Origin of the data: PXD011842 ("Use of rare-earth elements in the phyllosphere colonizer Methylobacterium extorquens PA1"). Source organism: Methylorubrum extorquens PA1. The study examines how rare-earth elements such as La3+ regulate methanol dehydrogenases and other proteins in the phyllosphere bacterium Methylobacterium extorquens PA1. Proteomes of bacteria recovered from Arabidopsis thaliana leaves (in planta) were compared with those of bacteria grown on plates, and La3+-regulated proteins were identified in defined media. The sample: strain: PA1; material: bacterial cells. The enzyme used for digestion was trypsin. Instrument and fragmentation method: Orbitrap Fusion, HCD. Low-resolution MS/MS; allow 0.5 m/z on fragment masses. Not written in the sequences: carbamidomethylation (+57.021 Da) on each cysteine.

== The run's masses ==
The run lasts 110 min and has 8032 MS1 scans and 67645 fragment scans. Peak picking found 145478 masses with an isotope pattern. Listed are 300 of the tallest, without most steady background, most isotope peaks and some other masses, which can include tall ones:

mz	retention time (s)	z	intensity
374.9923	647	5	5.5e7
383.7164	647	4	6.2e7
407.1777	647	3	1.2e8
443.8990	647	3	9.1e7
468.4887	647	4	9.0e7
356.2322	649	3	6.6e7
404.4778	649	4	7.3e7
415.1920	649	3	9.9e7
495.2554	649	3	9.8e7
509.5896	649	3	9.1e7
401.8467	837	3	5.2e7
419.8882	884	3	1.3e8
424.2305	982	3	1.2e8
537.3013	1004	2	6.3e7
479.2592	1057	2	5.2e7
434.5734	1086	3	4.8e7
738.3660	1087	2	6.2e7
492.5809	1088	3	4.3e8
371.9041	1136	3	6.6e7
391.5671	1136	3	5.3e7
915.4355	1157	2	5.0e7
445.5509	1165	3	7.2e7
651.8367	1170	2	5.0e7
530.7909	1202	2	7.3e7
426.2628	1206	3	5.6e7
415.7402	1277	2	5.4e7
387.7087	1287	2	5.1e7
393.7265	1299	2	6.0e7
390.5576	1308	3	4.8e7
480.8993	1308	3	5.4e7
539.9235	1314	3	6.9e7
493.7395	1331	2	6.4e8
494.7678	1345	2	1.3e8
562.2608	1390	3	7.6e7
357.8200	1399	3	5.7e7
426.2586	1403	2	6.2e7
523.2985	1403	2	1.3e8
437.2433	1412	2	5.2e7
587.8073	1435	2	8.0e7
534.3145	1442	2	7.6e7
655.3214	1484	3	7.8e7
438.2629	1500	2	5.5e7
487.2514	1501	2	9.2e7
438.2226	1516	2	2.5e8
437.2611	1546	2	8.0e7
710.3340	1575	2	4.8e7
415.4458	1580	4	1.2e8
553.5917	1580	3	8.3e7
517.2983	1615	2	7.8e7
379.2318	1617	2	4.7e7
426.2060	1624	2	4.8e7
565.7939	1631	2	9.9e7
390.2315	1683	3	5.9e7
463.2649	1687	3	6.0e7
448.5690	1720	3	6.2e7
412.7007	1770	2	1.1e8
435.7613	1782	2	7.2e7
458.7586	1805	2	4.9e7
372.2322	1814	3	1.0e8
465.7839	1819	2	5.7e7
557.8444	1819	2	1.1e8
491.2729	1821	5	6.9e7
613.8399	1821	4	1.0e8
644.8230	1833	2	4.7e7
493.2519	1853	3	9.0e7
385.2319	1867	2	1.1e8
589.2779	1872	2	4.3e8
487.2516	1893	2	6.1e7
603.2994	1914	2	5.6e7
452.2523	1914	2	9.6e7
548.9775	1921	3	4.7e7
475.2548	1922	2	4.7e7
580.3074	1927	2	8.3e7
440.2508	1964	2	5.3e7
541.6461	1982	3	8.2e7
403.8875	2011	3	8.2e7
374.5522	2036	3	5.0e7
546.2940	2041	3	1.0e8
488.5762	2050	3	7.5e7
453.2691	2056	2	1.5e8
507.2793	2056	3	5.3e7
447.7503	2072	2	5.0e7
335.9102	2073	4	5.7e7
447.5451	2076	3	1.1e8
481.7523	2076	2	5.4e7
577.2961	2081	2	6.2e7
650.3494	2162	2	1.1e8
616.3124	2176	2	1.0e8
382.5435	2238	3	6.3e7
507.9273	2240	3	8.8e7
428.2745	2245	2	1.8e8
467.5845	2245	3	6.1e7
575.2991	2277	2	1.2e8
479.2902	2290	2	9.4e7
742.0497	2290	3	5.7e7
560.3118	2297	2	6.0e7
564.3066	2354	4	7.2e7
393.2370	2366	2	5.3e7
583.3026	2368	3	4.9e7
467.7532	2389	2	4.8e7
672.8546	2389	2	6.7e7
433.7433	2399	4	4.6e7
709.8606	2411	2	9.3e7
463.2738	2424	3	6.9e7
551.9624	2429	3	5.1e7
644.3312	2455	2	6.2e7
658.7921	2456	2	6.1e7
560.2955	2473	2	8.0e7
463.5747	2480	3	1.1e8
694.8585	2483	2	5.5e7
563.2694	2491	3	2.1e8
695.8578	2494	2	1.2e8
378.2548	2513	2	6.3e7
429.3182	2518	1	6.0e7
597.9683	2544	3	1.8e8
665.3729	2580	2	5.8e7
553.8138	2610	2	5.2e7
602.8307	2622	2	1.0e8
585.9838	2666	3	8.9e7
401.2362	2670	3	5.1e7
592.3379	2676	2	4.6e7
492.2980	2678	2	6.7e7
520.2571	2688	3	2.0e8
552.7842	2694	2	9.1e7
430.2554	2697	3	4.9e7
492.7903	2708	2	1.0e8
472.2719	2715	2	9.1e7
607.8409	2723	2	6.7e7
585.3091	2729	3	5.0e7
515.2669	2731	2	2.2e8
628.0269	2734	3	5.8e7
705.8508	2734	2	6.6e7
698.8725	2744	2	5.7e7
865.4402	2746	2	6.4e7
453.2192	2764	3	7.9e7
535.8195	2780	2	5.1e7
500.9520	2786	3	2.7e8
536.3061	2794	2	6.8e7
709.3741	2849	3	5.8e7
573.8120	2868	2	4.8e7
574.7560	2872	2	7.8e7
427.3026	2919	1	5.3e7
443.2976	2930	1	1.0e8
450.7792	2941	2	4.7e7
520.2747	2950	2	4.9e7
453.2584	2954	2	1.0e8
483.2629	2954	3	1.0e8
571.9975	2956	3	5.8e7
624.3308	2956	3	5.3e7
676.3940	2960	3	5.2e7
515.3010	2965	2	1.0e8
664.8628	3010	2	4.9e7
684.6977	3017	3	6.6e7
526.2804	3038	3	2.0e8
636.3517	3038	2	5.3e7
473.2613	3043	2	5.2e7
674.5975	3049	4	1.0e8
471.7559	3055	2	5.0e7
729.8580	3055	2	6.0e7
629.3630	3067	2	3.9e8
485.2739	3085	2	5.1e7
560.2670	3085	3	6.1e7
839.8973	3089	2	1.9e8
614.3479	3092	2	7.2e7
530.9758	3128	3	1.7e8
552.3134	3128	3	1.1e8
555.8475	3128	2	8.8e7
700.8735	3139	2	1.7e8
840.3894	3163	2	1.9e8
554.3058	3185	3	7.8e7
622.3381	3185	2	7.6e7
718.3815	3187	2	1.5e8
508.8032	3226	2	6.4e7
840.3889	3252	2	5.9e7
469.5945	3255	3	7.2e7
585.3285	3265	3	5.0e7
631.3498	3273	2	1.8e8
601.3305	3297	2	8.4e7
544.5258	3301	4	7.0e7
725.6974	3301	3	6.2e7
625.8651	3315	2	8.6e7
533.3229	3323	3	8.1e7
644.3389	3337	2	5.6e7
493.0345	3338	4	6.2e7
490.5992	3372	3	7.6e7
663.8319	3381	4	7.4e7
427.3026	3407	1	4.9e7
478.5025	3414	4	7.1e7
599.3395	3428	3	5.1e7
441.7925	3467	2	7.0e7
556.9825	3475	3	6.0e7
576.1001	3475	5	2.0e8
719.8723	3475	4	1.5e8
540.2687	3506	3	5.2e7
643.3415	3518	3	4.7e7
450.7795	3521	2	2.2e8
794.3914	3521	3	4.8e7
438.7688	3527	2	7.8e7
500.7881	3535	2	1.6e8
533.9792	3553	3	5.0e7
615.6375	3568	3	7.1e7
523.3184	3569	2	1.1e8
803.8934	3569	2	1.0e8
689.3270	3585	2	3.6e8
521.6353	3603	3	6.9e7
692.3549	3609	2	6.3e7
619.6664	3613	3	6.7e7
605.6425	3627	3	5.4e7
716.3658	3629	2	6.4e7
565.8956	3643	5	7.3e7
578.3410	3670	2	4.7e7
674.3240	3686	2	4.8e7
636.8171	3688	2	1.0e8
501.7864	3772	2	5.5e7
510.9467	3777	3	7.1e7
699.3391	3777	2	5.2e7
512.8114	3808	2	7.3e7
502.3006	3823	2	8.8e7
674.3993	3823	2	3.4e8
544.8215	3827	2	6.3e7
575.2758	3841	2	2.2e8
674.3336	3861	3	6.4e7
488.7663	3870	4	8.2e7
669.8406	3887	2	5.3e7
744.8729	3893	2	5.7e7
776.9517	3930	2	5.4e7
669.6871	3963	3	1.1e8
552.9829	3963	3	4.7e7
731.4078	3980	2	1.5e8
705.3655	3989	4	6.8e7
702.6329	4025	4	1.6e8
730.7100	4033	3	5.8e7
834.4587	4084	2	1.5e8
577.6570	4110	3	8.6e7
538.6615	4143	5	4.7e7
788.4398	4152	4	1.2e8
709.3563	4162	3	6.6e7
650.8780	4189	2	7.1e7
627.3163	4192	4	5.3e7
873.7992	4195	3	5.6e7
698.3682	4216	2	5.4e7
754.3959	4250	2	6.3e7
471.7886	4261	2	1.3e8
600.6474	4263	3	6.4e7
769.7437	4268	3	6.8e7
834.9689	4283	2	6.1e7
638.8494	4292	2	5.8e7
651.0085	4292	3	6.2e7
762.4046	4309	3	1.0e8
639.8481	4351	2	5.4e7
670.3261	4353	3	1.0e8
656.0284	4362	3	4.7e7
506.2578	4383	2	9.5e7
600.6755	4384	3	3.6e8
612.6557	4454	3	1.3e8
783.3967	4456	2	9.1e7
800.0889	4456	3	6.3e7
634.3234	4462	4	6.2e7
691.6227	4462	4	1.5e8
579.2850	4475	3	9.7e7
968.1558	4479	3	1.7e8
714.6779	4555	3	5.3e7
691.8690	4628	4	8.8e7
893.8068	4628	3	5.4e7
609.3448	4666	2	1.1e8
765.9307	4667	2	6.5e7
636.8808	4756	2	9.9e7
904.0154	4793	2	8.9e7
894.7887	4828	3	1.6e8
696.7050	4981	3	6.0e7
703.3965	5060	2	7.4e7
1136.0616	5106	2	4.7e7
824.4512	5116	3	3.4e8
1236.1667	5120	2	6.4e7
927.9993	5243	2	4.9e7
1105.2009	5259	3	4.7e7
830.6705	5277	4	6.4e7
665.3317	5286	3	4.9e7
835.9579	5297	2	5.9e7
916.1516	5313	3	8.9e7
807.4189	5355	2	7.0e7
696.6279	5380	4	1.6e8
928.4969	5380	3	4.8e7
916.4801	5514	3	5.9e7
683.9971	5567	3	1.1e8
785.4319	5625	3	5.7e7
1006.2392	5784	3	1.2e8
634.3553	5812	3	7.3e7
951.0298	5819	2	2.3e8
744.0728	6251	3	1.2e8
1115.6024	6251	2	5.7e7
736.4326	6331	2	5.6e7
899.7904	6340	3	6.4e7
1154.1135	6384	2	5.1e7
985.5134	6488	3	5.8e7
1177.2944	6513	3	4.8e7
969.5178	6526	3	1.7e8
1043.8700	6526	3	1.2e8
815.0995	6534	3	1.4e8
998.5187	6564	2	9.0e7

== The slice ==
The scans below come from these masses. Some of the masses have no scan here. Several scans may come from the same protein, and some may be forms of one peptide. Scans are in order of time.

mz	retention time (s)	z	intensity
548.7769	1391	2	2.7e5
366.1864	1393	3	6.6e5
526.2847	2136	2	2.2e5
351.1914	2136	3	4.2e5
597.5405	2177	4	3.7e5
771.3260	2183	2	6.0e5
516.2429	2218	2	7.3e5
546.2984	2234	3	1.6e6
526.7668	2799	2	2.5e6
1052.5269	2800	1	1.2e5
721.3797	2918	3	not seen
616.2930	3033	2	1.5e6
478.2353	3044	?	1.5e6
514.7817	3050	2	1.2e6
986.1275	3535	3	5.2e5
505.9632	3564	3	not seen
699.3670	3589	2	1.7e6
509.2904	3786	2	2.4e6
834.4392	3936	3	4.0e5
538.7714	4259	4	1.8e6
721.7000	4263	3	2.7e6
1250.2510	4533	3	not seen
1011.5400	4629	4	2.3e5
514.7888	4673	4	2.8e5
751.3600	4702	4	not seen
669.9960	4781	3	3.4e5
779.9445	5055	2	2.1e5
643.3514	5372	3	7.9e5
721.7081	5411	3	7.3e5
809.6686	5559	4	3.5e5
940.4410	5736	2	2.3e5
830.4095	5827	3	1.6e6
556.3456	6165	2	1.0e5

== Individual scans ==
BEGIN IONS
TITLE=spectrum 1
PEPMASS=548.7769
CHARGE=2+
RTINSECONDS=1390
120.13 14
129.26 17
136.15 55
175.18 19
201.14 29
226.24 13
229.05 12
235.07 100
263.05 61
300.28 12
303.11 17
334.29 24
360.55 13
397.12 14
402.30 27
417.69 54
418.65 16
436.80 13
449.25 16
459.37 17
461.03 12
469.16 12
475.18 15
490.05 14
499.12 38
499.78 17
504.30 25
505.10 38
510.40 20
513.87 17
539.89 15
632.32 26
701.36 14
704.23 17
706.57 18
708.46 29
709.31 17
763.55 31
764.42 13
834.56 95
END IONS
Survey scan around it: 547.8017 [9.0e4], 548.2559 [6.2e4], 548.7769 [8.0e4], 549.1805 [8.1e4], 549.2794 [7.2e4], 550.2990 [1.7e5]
Fragment matches: [(235.07, "a2"), (834.56, "y7"), (263.05, "b2"), (136.15, "immonium Y"), (417.69, "y7++"), (499.12, "y8++"), (763.55, "y6"), (402.30, "y3"), (632.32, "y5"), (334.29, "b3"), (129.26, "y1-H2O"), (303.11, "y2"), (539.89, "precursor-H2O++"), (764.42, "y6 13C")]
Best hit: VYAMDDVRK
Probability correct: 99%
Other candidates: none close

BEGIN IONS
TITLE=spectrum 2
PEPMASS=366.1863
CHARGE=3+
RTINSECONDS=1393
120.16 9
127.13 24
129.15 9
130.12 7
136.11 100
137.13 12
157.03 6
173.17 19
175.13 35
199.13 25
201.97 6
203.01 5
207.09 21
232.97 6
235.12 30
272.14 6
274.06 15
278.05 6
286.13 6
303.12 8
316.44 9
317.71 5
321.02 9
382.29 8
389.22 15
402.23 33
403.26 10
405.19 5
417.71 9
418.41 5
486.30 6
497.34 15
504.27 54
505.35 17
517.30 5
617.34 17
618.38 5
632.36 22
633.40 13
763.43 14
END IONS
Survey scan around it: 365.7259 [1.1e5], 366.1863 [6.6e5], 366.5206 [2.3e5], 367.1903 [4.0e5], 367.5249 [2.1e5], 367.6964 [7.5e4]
Same neutral mass as scan 1, at another charge and at about the same time. Shared peaks include that scan's y2, y3, y5, y6 and y7++.
Fragment matches: [(136.11, "immonium Y"), (402.23, "y3"), (235.12, "a2"), (632.36, "y5"), (173.17, "y4+++"), (763.43, "y6"), (403.26, "y3 13C"), (129.15, "y1-H2O"), (417.71, "y7++"), (382.29, "y6++"), (303.12, "y2"), (286.13, "y2-NH3"), (517.30, "y4")]
Best hit: VYAMDDVRK
Probability correct: 99%
Other candidates: none close

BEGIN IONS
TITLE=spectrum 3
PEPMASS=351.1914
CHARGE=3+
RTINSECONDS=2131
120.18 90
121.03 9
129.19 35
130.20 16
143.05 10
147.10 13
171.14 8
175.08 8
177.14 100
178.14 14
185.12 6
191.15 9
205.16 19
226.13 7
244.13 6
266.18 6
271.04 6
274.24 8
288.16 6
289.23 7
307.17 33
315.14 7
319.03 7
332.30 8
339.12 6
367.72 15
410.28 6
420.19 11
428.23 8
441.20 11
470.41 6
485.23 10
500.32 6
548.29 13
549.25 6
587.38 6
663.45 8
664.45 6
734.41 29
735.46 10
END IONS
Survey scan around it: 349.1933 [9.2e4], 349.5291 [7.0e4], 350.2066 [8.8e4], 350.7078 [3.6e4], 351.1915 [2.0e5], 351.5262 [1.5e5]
Fragment matches: [(120.18, "immonium F"), (129.19, "y1-H2O"), (307.17, "y2"), (734.41, "y6"), (367.72, "y6++"), (147.10, "y1"), (548.29, "y4"), (420.19, "y3"), (441.20, "y7++"), (735.46, "y6 13C"), (143.05, "a2"), (171.14, "b2"), (663.45, "y5"), (332.30, "y5++"), (549.25, "y4 13C")]
Best hit: LGFADKLCK
Probability correct: 99%
Other candidates: none close

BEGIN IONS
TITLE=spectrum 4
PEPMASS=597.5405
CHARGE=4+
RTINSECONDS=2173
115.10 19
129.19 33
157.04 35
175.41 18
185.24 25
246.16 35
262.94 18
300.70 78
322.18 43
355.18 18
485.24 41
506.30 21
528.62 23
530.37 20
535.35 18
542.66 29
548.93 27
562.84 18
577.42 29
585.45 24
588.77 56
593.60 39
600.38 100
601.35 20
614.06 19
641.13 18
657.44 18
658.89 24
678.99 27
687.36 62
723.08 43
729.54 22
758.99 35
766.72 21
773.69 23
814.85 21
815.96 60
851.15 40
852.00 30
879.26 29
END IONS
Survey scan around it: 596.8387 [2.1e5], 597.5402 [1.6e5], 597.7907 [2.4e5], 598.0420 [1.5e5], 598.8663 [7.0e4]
Fragment matches: [(600.38, "y5"), (300.70, "y5++"), (687.36, "y6"), (322.18, "b3"), (485.24, "b4"), (851.15, "b16++"), (157.04, "y1-H2O or a2"), (246.16, "y2"), (185.24, "b2"), (601.35, "y5 13C"), (657.44, "b6"), (641.13, "b12++")]
Best hit: AIHYGDAEGRPIYGEASPQEAR
Probability correct: 99%
Other candidates: none close

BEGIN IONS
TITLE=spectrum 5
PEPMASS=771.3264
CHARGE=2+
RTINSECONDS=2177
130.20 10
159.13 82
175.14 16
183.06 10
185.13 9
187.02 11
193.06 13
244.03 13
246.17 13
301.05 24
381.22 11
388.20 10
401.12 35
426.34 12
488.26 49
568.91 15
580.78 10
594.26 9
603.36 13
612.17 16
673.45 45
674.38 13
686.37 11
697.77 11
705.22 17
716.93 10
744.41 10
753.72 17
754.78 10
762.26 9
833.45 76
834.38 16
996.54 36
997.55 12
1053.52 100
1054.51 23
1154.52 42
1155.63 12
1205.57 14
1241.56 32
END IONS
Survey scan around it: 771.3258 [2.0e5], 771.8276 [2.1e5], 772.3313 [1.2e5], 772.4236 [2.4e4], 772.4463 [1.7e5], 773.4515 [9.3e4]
Fragment matches: [(1053.52, "y9"), (159.13, "immonium W"), (833.45, "y7"), (488.26, "y4"), (673.45, "y6"), (1154.52, "y10"), (996.54, "y8"), (401.12, "y3"), (1241.56, "y11"), (301.05, "b3"), (834.38, "y7 13C"), (175.14, "y1"), (568.91, "y10-H2O++"), (674.38, "y6 13C"), (997.55, "y8 13C"), (1155.63, "y10 13C"), (388.20, "b4"), (762.26, "precursor-H2O++")]
Best hit: GGWSTGYCGQSPER
Probability correct: 99%
Other candidates: none close

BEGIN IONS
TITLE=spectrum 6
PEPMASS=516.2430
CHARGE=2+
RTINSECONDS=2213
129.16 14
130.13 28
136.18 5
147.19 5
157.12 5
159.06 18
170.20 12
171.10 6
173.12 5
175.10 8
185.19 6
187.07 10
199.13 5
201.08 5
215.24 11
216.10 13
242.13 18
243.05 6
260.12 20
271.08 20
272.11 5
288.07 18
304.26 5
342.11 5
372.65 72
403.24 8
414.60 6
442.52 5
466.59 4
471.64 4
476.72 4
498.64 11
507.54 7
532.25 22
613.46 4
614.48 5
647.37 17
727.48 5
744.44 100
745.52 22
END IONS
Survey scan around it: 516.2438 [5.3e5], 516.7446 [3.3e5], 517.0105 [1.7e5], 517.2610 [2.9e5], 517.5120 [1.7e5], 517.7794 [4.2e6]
Fragment matches: [(744.44, "y6"), (372.65, "y6++"), (745.52, "y6 13C"), (532.25, "y4"), (260.12, "a2"), (288.07, "b2"), (647.37, "y5"), (175.10, "y1"), (403.24, "y3"), (304.26, "y2"), (157.12, "y1-H2O")]
Best hit: WTPDEVER
Probability correct: 99%
Other candidates: none close

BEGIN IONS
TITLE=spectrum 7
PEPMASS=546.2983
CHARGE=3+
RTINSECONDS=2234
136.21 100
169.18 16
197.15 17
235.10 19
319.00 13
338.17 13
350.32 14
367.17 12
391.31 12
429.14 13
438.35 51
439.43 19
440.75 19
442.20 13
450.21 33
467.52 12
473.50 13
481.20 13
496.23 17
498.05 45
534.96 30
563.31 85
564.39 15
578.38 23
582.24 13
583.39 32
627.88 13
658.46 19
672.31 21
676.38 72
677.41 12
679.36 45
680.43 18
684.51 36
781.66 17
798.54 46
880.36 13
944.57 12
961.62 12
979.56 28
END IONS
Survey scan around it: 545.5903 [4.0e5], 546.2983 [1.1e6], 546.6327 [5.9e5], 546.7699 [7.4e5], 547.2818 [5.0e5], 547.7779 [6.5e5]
Fragment matches: [(136.21, "immonium Y"), (563.31, "b6"), (676.38, "b7"), (798.54, "y7"), (498.05, "b14+++"), (684.51, "y6"), (450.21, "b5"), (583.39, "y5"), (235.10, "b2"), (496.23, "y4"), (564.39, "b6 13C"), (481.20, "y8++"), (627.88, "b12++"), (677.41, "b7 13C"), (961.62, "y8")]
Best hit: HPGSAILYNTSLHVK
Probability correct: 99%
Other candidates: none close

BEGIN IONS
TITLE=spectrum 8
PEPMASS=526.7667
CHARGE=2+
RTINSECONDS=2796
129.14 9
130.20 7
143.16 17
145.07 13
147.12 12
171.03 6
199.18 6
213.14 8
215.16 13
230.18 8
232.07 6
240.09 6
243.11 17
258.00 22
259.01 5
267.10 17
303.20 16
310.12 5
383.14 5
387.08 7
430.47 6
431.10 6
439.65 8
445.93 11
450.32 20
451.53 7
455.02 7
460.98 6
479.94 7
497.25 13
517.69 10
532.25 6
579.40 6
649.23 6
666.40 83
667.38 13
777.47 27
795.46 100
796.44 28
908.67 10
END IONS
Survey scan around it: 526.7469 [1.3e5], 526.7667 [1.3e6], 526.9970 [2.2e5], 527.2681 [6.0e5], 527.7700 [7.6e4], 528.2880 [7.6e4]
Fragment matches: [(795.46, "y7"), (666.40, "y6"), (796.44, "y7 13C"), (777.47, "y7-H2O"), (450.32, "y4"), (303.20, "y3"), (667.38, "y6 13C"), (145.07, "b2"), (147.12, "y1"), (445.93, "y8-H2O++"), (517.69, "precursor-H2O++"), (908.67, "y8"), (129.14, "y1-H2O"), (230.18, "a3"), (387.08, "b4"), (649.23, "y6-NH3"), (579.40, "y5"), (240.09, "b3-H2O")]
Best hit: SGIESEFGVK
Probability correct: 99%
Other candidates: none close

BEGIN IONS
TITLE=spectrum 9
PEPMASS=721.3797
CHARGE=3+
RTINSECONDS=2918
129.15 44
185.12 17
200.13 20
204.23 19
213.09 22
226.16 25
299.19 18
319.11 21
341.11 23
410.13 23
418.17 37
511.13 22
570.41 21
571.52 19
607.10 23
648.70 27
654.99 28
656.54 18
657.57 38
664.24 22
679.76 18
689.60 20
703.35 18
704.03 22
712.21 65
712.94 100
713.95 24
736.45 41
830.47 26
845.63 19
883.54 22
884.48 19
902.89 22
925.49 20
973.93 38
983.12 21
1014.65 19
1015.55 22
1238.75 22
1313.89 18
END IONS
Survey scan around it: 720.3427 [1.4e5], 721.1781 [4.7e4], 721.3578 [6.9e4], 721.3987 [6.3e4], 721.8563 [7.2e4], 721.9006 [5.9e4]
Fragment matches: no assignments
Best hit: unknown

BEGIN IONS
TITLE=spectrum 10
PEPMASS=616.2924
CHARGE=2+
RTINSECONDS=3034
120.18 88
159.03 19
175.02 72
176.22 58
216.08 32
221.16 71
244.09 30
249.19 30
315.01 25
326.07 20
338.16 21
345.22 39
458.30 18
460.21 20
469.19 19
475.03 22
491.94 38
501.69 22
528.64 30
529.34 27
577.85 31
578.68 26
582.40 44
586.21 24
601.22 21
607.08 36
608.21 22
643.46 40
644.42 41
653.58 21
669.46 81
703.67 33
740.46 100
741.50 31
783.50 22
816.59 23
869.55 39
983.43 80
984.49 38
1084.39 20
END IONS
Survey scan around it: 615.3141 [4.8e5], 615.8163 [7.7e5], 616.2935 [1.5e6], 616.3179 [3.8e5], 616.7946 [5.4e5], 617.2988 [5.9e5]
Fragment matches: [(740.46, "y6"), (669.46, "y5"), (983.43, "y8"), (175.02, "y1"), (221.16, "a2"), (582.40, "y4"), (869.55, "y7"), (345.22, "b3-H2O"), (984.49, "y8 13C"), (607.08, "precursor-H2O++"), (741.50, "y6 13C"), (249.19, "b2"), (1084.39, "y9")]
Best hit: FTNEASYLMR
Probability correct: 99%
Other candidates: none close

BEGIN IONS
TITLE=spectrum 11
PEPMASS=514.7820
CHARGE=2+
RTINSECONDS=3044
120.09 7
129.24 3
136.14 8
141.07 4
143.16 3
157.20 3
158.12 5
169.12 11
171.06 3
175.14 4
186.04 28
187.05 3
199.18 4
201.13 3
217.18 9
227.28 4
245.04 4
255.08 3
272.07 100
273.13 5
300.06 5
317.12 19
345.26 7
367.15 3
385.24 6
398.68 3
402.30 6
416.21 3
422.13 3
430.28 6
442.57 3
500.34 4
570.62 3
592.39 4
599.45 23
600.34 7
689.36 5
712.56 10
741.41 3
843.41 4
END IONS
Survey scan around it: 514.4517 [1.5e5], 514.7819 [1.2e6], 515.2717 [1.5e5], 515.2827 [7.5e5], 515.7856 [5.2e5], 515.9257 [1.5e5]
Fragment matches: [(272.07, "y2"), (186.04, "b2"), (599.45, "y5"), (317.12, "b3"), (169.12, "b2-NH3"), (712.56, "y6"), (600.34, "y5 13C"), (430.28, "b4"), (500.34, "y4"), (843.41, "y7"), (175.14, "y1"), (255.08, "y2-NH3"), (157.20, "y1-H2O")]
Best hit: ANMIVIDPR
Probability correct: 99%
Other candidates: none close

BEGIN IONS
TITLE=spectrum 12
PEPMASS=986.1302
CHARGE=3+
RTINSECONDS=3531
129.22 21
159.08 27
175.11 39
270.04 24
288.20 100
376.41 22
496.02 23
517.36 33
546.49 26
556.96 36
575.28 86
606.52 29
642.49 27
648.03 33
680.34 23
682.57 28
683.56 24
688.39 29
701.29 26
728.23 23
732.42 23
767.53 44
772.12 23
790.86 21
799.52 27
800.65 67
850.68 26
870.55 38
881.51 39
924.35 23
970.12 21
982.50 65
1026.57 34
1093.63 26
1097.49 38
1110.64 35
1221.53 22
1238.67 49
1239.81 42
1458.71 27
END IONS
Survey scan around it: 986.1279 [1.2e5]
Fragment matches: [(288.20, "y2"), (982.50, "y8"), (1238.67, "y11"), (767.53, "y6"), (1239.81, "y11 13C"), (175.11, "y1"), (881.51, "y7"), (870.55, "b8"), (1097.49, "b11"), (1110.64, "y9"), (1026.57, "b10"), (517.36, "y4"), (648.03, "b13-H2O++"), (606.52, "b12++"), (1458.71, "y13"), (159.08, "immonium W"), (799.52, "b7"), (1093.63, "y9-NH3"), (701.29, "y12++"), (680.34, "y5"), (924.35, "b18++")]
Best hit: ICHSTTVAGVANTWGYGAQTNSYNDIR
Probability correct: 99%
Other candidates: none close

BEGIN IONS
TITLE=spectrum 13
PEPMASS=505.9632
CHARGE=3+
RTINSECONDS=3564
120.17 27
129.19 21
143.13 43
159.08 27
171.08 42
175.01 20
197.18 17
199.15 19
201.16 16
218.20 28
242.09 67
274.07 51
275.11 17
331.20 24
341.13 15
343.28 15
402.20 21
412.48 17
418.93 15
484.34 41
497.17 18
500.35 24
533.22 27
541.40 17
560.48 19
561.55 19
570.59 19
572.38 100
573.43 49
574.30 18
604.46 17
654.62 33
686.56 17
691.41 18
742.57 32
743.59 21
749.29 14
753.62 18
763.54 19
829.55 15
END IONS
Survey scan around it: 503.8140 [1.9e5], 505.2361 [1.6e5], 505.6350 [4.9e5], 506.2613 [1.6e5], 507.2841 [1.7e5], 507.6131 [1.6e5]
Fragment matches: [(572.38, "y6"), (242.09, "b3"), (573.43, "y6 13C"), (143.13, "b2"), (171.08, "b4++"), (742.57, "y8"), (218.20, "y2"), (331.20, "y3"), (402.20, "y4"), (201.16, "y2-NH3"), (343.28, "y7++"), (829.55, "y9"), (341.13, "b4")]
Best hit: AAVVTGSTSGIGLAIAK
Probability correct: 99%
Other candidates: none close

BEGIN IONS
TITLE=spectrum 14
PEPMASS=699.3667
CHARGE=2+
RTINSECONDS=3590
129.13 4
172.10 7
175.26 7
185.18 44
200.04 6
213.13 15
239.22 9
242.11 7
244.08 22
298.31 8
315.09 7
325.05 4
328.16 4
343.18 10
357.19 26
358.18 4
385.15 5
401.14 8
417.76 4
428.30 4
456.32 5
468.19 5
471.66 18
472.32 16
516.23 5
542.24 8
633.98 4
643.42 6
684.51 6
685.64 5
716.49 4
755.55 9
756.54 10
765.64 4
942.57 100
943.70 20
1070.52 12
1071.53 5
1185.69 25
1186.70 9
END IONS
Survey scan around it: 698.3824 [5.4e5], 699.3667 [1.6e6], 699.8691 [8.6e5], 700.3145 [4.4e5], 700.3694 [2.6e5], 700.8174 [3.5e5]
Fragment matches: [(942.57, "y8"), (185.18, "a2"), (357.19, "a4"), (1185.69, "y11"), (943.70, "y8 13C"), (471.66, "y8++"), (213.13, "b2"), (1070.52, "y10"), (1186.70, "y11 13C"), (401.14, "y3"), (175.26, "y1"), (516.23, "y4"), (1071.53, "y10 13C"), (385.15, "b4"), (456.32, "b5"), (716.49, "y6"), (428.30, "a5"), (328.16, "b3"), (633.98, "y12-H2O++")]
Best hit: IVDGAPEAEDILR
Probability correct: 99%
Other candidates: none close

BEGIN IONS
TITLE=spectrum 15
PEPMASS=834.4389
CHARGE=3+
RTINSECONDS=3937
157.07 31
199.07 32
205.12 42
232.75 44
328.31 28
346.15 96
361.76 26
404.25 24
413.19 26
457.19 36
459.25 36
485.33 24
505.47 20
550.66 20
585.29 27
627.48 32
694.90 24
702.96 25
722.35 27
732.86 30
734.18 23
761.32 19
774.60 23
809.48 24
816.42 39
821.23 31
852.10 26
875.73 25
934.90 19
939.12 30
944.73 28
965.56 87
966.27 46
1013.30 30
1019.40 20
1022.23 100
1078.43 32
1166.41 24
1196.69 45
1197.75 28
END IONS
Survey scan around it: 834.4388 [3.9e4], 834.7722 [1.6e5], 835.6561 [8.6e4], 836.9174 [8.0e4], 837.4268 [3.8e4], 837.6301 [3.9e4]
Fragment matches: [(1022.23, "y20++"), (346.15, "b3"), (965.56, "y19++"), (1196.69, "y11"), (205.12, "a2"), (459.25, "b4"), (1078.43, "y21++"), (1197.75, "y11 13C"), (585.29, "b12++"), (702.96, "y13++"), (485.33, "y5-H2O"), (404.25, "y4"), (550.66, "y10++")]
Best hit: TMIILGGNPAEAHPISMQHVLSGK
Probability correct: 90%
Other candidates: none close

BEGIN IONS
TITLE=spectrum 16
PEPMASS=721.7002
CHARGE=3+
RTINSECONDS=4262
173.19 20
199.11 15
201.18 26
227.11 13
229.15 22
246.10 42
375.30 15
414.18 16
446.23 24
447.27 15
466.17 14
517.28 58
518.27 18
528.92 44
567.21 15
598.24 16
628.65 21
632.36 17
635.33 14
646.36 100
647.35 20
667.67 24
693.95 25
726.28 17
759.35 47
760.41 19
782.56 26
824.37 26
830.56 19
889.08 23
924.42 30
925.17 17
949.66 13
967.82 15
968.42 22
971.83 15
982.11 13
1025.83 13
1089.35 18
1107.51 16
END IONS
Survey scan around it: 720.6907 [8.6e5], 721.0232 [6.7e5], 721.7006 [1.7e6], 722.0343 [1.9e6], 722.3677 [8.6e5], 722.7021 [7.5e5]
Fragment matches: [(646.36, "y6"), (517.28, "y5"), (759.35, "y7"), (528.92, "y10++"), (246.10, "y2"), (201.18, "a2"), (824.37, "b15++"), (782.56, "y15++"), (693.95, "b13-H2O++"), (446.23, "y4"), (667.67, "b12++"), (229.15, "b2"), (968.42, "y18++"), (647.35, "y6 13C"), (760.41, "y7 13C"), (830.56, "y8"), (518.27, "y5 13C"), (726.28, "y14++"), (1107.51, "b10"), (414.18, "b4"), (375.30, "y3"), (1025.83, "y19++")]
Best hit: LDGQWLHVGTPEAIEAAEAR
Probability correct: 99%
Other candidates: none close

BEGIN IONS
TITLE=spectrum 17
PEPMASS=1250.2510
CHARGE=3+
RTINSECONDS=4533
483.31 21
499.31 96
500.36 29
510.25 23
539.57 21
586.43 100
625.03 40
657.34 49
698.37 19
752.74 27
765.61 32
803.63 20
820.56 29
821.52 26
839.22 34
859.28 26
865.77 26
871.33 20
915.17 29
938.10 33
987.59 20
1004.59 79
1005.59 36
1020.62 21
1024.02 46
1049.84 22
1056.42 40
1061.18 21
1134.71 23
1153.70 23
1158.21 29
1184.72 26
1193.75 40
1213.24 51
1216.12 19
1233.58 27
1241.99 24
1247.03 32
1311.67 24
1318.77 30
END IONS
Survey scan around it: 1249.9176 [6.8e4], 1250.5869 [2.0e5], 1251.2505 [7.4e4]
Fragment matches: [(586.43, "y5"), (499.31, "y4"), (1004.59, "y9"), (657.34, "y6"), (1005.59, "y9 13C"), (839.22, "b15++"), (1318.77, "y12"), (500.36, "y4 13C"), (820.56, "y7"), (859.28, "b7")]
Best hit: NVCTHCSVGCTVTAEVVNGVWVGQEPSYASPINR via the M+1 peak
Probability correct: 70%
Other candidates: NVCTHCSVGCTVTAEVVN(+0.98)GVWVGQEPSYASPINR 15%
Deamidation and a 13C precursor both add about 1 Da.

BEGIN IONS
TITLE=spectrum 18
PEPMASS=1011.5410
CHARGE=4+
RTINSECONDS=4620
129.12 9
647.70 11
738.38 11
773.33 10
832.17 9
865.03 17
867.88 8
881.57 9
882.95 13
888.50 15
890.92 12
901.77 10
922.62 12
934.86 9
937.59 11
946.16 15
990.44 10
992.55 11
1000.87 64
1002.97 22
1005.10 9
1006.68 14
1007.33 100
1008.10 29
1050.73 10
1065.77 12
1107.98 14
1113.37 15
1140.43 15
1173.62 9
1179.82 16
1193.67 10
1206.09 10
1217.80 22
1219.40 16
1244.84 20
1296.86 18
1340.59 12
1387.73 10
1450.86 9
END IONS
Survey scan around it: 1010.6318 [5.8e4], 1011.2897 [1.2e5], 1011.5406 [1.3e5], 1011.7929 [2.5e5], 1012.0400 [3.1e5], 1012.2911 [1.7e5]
Fragment matches: no assignments
Best hit: none found

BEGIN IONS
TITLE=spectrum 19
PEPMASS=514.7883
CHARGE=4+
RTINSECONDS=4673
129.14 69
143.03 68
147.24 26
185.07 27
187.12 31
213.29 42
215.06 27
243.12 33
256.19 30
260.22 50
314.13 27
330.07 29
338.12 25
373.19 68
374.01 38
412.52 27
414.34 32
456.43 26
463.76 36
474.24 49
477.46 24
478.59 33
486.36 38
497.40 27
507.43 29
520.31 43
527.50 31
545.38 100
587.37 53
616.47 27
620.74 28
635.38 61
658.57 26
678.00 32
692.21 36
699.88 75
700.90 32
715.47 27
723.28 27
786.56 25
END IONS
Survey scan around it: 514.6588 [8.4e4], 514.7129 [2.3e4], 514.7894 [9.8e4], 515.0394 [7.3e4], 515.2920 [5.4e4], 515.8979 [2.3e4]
Fragment matches: [(545.38, "y5"), (699.88, "b12++"), (129.14, "y1-H2O"), (373.19, "y3"), (635.38, "b11++"), (260.22, "y2"), (474.24, "y4"), (486.36, "y13+++"), (243.12, "b4++ or y2-NH3"), (187.12, "y3++"), (456.43, "y4-H2O"), (658.57, "y6"), (147.24, "y1"), (786.56, "y14++")]
Best hit: KLGWDKDLTPDELATILK
Probability correct: 99%
Other candidates: none close

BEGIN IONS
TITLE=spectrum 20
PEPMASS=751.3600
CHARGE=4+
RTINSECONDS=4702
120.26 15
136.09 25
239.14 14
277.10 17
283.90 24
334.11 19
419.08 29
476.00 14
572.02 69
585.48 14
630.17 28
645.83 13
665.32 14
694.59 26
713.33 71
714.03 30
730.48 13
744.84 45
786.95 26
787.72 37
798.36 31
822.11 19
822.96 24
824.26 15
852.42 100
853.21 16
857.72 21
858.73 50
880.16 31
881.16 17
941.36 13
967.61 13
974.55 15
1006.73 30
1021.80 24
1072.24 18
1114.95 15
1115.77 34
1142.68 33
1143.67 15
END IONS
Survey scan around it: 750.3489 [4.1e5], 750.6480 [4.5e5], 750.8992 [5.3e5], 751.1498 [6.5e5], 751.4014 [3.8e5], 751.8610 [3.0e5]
Fragment matches: [(852.42, "b8"), (713.33, "y11++"), (572.02, "y9++"), (1142.68, "y9"), (880.16, "y14++"), (798.36, "y13++"), (136.09, "immonium Y"), (1143.67, "y9 13C")]
Best hit: APKDDPEVGGDYYGLPWPCWGKPELR
Probability correct: 60%
Other candidates: none close

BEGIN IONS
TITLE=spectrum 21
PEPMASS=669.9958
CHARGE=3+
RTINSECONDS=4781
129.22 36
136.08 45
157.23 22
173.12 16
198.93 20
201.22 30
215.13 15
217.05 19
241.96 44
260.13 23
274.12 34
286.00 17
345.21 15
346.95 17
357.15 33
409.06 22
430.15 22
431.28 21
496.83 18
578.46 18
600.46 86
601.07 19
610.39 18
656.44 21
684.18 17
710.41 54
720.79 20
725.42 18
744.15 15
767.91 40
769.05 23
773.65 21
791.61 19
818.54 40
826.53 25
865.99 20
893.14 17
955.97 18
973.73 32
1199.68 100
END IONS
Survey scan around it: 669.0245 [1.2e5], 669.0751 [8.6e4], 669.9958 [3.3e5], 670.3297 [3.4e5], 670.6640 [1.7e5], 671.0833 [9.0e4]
Fragment matches: [(1199.68, "y10"), (600.46, "y10++"), (710.41, "y12++"), (136.08, "immonium Y"), (818.54, "y14++"), (767.91, "y13++"), (129.22, "y1-H2O"), (973.73, "y8"), (826.53, "y7"), (260.13, "b3"), (865.99, "y15-H2O++"), (725.42, "y6"), (578.46, "y5"), (345.21, "a4")]
Best hit: GSDLTDGYPEFTFGVFKK
Probability correct: 99%
Other candidates: none close

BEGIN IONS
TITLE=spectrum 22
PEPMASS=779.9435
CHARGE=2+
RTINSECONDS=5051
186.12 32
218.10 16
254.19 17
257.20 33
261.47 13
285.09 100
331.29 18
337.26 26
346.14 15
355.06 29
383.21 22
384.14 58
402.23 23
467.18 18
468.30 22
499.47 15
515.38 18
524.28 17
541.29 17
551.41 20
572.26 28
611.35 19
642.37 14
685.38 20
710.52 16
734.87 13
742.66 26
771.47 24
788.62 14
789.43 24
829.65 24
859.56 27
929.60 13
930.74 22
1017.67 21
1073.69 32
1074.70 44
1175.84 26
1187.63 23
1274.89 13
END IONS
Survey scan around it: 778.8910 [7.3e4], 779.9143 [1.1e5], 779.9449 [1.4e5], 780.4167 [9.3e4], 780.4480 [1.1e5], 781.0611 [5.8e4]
Relative to scan 13, the neutral mass is about 43.00 Da heavier. Recurring here: that scan's y2, y3, y4, y6, y8 and y9. Shifted by that mass: scan 13's b2 to 186.12, b3 to 285.09, b4 to 384.14.
Fragment matches: [(285.09, "b3"), (384.14, "b4"), (1074.70, "y12"), (257.20, "a3"), (186.12, "b2"), (572.26, "y6"), (742.66, "y8"), (1175.84, "y13"), (829.65, "y9"), (789.43, "a9"), (402.23, "y4"), (930.74, "y10"), (1017.67, "y11"), (685.38, "y7"), (611.35, "b7-H2O"), (515.38, "y5"), (467.18, "b5-H2O"), (331.29, "y3"), (524.28, "b6-H2O"), (218.10, "y2"), (1274.89, "y14")]
Best hit: (+43.01)-AAVVTGSTSGIGLAIAK
Probability correct: 85%
Other candidates: none close

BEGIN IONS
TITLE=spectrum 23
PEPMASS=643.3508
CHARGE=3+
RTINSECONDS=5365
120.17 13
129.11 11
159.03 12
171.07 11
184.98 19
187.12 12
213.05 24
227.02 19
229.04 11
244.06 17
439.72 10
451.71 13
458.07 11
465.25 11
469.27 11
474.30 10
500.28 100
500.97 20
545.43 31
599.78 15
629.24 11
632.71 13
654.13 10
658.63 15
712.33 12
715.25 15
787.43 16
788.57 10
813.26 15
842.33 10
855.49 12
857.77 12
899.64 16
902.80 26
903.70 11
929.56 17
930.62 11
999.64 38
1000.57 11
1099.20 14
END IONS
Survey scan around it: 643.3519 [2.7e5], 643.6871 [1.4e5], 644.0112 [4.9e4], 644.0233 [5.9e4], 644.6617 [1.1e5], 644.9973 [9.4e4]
Compared with scan 19, the neutral mass is about 128.09 Da lighter. The peaks in common include that scan's y4, y5 and y6.
Fragment matches: [(500.28, "y9++"), (999.64, "y9"), (545.43, "y5"), (929.56, "b8"), (787.43, "y7"), (715.25, "b6"), (658.63, "y6"), (451.71, "y8++"), (159.03, "immonium W"), (129.11, "y1-H2O"), (1000.57, "y9 13C"), (171.07, "b2"), (930.62, "b8 13C"), (465.25, "b8++"), (474.30, "y4"), (788.57, "y7 13C")]
Best hit: LGWDKDLTPDELATILK
Probability correct: 99%
Other candidates: none close

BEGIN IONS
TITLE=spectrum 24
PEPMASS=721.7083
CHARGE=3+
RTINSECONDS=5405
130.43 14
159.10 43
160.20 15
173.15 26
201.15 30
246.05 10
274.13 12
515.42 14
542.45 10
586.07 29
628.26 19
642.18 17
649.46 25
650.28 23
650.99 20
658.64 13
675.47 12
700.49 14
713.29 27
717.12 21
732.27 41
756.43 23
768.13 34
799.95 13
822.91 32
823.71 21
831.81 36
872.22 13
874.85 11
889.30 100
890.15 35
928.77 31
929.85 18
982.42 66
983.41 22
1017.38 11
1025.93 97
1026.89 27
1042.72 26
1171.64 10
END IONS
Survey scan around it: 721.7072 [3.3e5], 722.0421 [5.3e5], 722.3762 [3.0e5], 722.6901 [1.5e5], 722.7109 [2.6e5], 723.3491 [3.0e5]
Fragment matches: [(889.30, "y15++"), (1025.93, "y17++"), (982.42, "y16++"), (159.10, "immonium W"), (732.27, "y12++"), (831.81, "y14++"), (928.77, "y8"), (201.15, "b2"), (586.07, "y10++"), (173.15, "a2"), (756.43, "y6"), (628.26, "y5"), (929.85, "y8 13C"), (515.42, "y4"), (874.85, "b15++")]
Best hit: ISWDQAYEEIGDKLVQIR
Probability correct: 99%
Other candidates: none close

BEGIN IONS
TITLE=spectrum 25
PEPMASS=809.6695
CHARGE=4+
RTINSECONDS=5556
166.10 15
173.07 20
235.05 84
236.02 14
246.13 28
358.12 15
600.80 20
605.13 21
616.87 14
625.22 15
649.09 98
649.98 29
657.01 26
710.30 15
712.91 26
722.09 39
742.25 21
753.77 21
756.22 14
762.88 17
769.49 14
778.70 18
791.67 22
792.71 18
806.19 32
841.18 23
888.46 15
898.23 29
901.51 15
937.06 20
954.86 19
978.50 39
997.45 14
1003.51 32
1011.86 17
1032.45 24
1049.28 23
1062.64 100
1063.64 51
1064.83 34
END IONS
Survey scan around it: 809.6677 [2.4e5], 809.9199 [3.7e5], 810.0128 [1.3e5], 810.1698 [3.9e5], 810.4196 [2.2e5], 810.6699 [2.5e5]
Fragment matches: [(1062.64, "y10"), (649.09, "y12++"), (1063.64, "y10 13C"), (722.09, "b13++"), (1003.51, "y28+++"), (246.13, "y2"), (841.18, "y16++"), (791.67, "y15++ or b22+++"), (600.80, "b11++ or y11++"), (778.70, "b14++"), (888.46, "y17-H2O++"), (358.12, "b3")]
Best hit: MPEAIDGMNKLELLVVADPHPTTFAALDAR
Probability correct: 90%
Other candidates: none close

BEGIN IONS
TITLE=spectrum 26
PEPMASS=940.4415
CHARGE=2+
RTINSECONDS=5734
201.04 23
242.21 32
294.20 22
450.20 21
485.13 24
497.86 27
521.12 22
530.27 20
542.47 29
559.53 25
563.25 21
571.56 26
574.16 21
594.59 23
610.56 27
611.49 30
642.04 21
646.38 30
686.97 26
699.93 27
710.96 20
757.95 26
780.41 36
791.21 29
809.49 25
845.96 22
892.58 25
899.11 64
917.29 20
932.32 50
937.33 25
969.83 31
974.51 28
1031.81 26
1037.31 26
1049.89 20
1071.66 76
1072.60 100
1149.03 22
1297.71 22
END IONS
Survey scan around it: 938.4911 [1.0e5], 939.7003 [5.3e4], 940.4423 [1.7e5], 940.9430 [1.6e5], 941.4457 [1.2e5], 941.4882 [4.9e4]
Fragment matches: [(1071.66, "y9"), (932.32, "precursor-NH3++"), (242.21, "b3-H2O"), (646.38, "b7"), (974.51, "y8"), (809.49, "b8"), (294.20, "y2"), (450.20, "y4")]
Best hit: GSDLTDGYPEFTFGVFK
Probability correct: 90%
Other candidates: none close

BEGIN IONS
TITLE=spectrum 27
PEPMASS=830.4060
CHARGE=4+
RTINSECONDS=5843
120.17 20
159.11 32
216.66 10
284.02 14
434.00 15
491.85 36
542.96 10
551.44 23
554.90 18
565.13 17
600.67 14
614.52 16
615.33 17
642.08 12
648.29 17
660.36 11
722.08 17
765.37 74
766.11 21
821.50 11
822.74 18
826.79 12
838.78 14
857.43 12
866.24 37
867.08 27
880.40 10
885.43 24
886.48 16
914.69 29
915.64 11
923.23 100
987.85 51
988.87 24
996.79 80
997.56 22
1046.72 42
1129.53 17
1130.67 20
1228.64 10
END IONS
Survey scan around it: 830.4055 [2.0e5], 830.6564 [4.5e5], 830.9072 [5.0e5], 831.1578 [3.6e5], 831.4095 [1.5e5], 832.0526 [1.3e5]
Fragment matches: [(923.23, "y16++"), (996.79, "y17++"), (765.37, "y13++"), (866.24, "y15++"), (491.85, "b9++"), (159.11, "immonium W"), (885.43, "b8"), (120.17, "immonium F"), (554.90, "y10++"), (822.74, "y14++"), (1129.53, "b10"), (565.13, "b10++"), (886.48, "b8 13C"), (434.00, "y8++"), (838.78, "b15++"), (1228.64, "b11")]
Best hit: ALDHFN(+0.98)GEPFVVFNSDSFWLEGPRPNLGR
Probability correct: 65%
Other candidates: none close

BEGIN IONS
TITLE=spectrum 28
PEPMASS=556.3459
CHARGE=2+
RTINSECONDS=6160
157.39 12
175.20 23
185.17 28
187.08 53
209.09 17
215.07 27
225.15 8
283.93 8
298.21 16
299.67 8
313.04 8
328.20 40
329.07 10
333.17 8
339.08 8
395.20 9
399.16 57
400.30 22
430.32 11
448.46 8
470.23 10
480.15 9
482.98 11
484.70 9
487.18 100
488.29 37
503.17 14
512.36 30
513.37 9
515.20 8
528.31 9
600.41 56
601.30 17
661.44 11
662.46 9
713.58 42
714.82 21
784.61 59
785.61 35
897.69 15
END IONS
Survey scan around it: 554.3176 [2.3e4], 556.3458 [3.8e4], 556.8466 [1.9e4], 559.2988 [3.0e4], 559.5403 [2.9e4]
Fragment matches: [(487.18, "y5"), (784.61, "y8"), (399.16, "b4"), (600.41, "y6"), (187.08, "a2"), (713.58, "y7"), (328.20, "b3"), (488.29, "y5 13C"), (785.61, "y8 13C"), (512.36, "b5"), (215.07, "b2"), (175.20, "y1"), (400.30, "b4 13C"), (601.30, "y6 13C"), (897.69, "y9"), (430.32, "y4"), (470.23, "y5-NH3"), (513.37, "b5 13C")]
Best hit: DVIALLGAALR
Probability correct: 99%
Other candidates: none close

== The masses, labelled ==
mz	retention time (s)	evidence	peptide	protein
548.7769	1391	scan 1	VYAMDDVRK	fdh3A
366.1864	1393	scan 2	VYAMDDVRK	fdh3A
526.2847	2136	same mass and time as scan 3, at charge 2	LGFADKLCK	fdh3A
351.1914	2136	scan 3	LGFADKLCK	fdh3A
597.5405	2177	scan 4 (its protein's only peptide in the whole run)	AIHYGDAEGRPIYGEASPQEAR	Uncharacterized protein (A0A1S1P7G1) (rests on one peptide)
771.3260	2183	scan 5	GGWSTGYCGQSPER	fdh3A
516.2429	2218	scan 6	WTPDEVER	fdh3A
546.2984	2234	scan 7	HPGSAILYNTSLHVK	fdh3A
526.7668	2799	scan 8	SGIESEFGVK	3-hydroxybutyrate dehydrogenase (A0A1S1P4Y2)
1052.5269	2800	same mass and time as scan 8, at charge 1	SGIESEFGVK	3-hydroxybutyrate dehydrogenase (A0A1S1P4Y2)
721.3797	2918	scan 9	unlabelled	-
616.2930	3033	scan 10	FTNEASYLMR	fdh3A
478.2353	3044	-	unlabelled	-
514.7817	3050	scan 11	ANMIVIDPR	fdh3A
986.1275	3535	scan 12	ICHSTTVAGVANTWGYGAQTNSYNDIR	fdh3A
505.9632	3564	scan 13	AAVVTGSTSGIGLAIAK	3-hydroxybutyrate dehydrogenase (A0A1S1P4Y2)
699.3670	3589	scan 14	IVDGAPEAEDILR	fdh3A
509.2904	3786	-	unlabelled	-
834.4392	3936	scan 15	TMIILGGNPAEAHPISMQHVLSGK	fdh3A
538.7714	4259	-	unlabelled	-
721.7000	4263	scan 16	LDGQWLHVGTPEAIEAAEAR	Putative Nucleotidyl transferase (A0A2N9AJU3)
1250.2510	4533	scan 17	NVCTHCSVGCTVTAEVVNGVWVGQEPSYASPINR via the M+1 peak (uncertain)	fdh3A
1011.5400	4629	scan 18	unlabelled	-
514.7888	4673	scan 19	KLGWDKDLTPDELATILK	fdh3A
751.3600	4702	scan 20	APKDDPEVGGDYYGLPWPCWGKPELR (uncertain)	fdh3A, if the peptide is right
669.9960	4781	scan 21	GSDLTDGYPEFTFGVFKK	fdh3A
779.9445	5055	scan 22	(+43.01)-AAVVTGSTSGIGLAIAK	3-hydroxybutyrate dehydrogenase (A0A1S1P4Y2)
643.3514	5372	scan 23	LGWDKDLTPDELATILK	fdh3A
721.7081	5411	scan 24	ISWDQAYEEIGDKLVQIR	fdh3A
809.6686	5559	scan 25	MPEAIDGMNKLELLVVADPHPTTFAALDAR	fdh3A
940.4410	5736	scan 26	GSDLTDGYPEFTFGVFK	fdh3A
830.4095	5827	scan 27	ALDHFN(+0.98)GEPFVVFNSDSFWLEGPRPNLGR (uncertain)	Putative Nucleotidyl transferase (A0A2N9AJU3), if the peptide is right
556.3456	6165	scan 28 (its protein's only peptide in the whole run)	DVIALLGAALR	Gene transfer agent family protein (A0A2N9AV29) (rests on one peptide)

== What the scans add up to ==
- Scans 1, 2, 3, 5, 6, 7, 10, 11, 12, 14, 15, 17, 19, 21, 23, 24, 25 and 26: 17 peptides of Formate dehydrogenase alpha subunit (Tat pathway signal) (fdh3A, A0A1P8QL43, Methylorubrum extorquens). These scans cover residues 74-107, 141-158, 174-183, 200-226, 230-253, 258-266, 311-319, 324-331, 503-532, 585-593, 597-609, 614-627, 671-685 and 713-747 of its 980 residues. Scan 20 may belong here too.
- Scans 8, 13 and 22: 2 peptides of 3-hydroxybutyrate dehydrogenase (BK022_13115, A0A1S1P4Y2, Methylorubrum extorquens). These scans cover residues 7-23 and 48-57 of its 261 residues.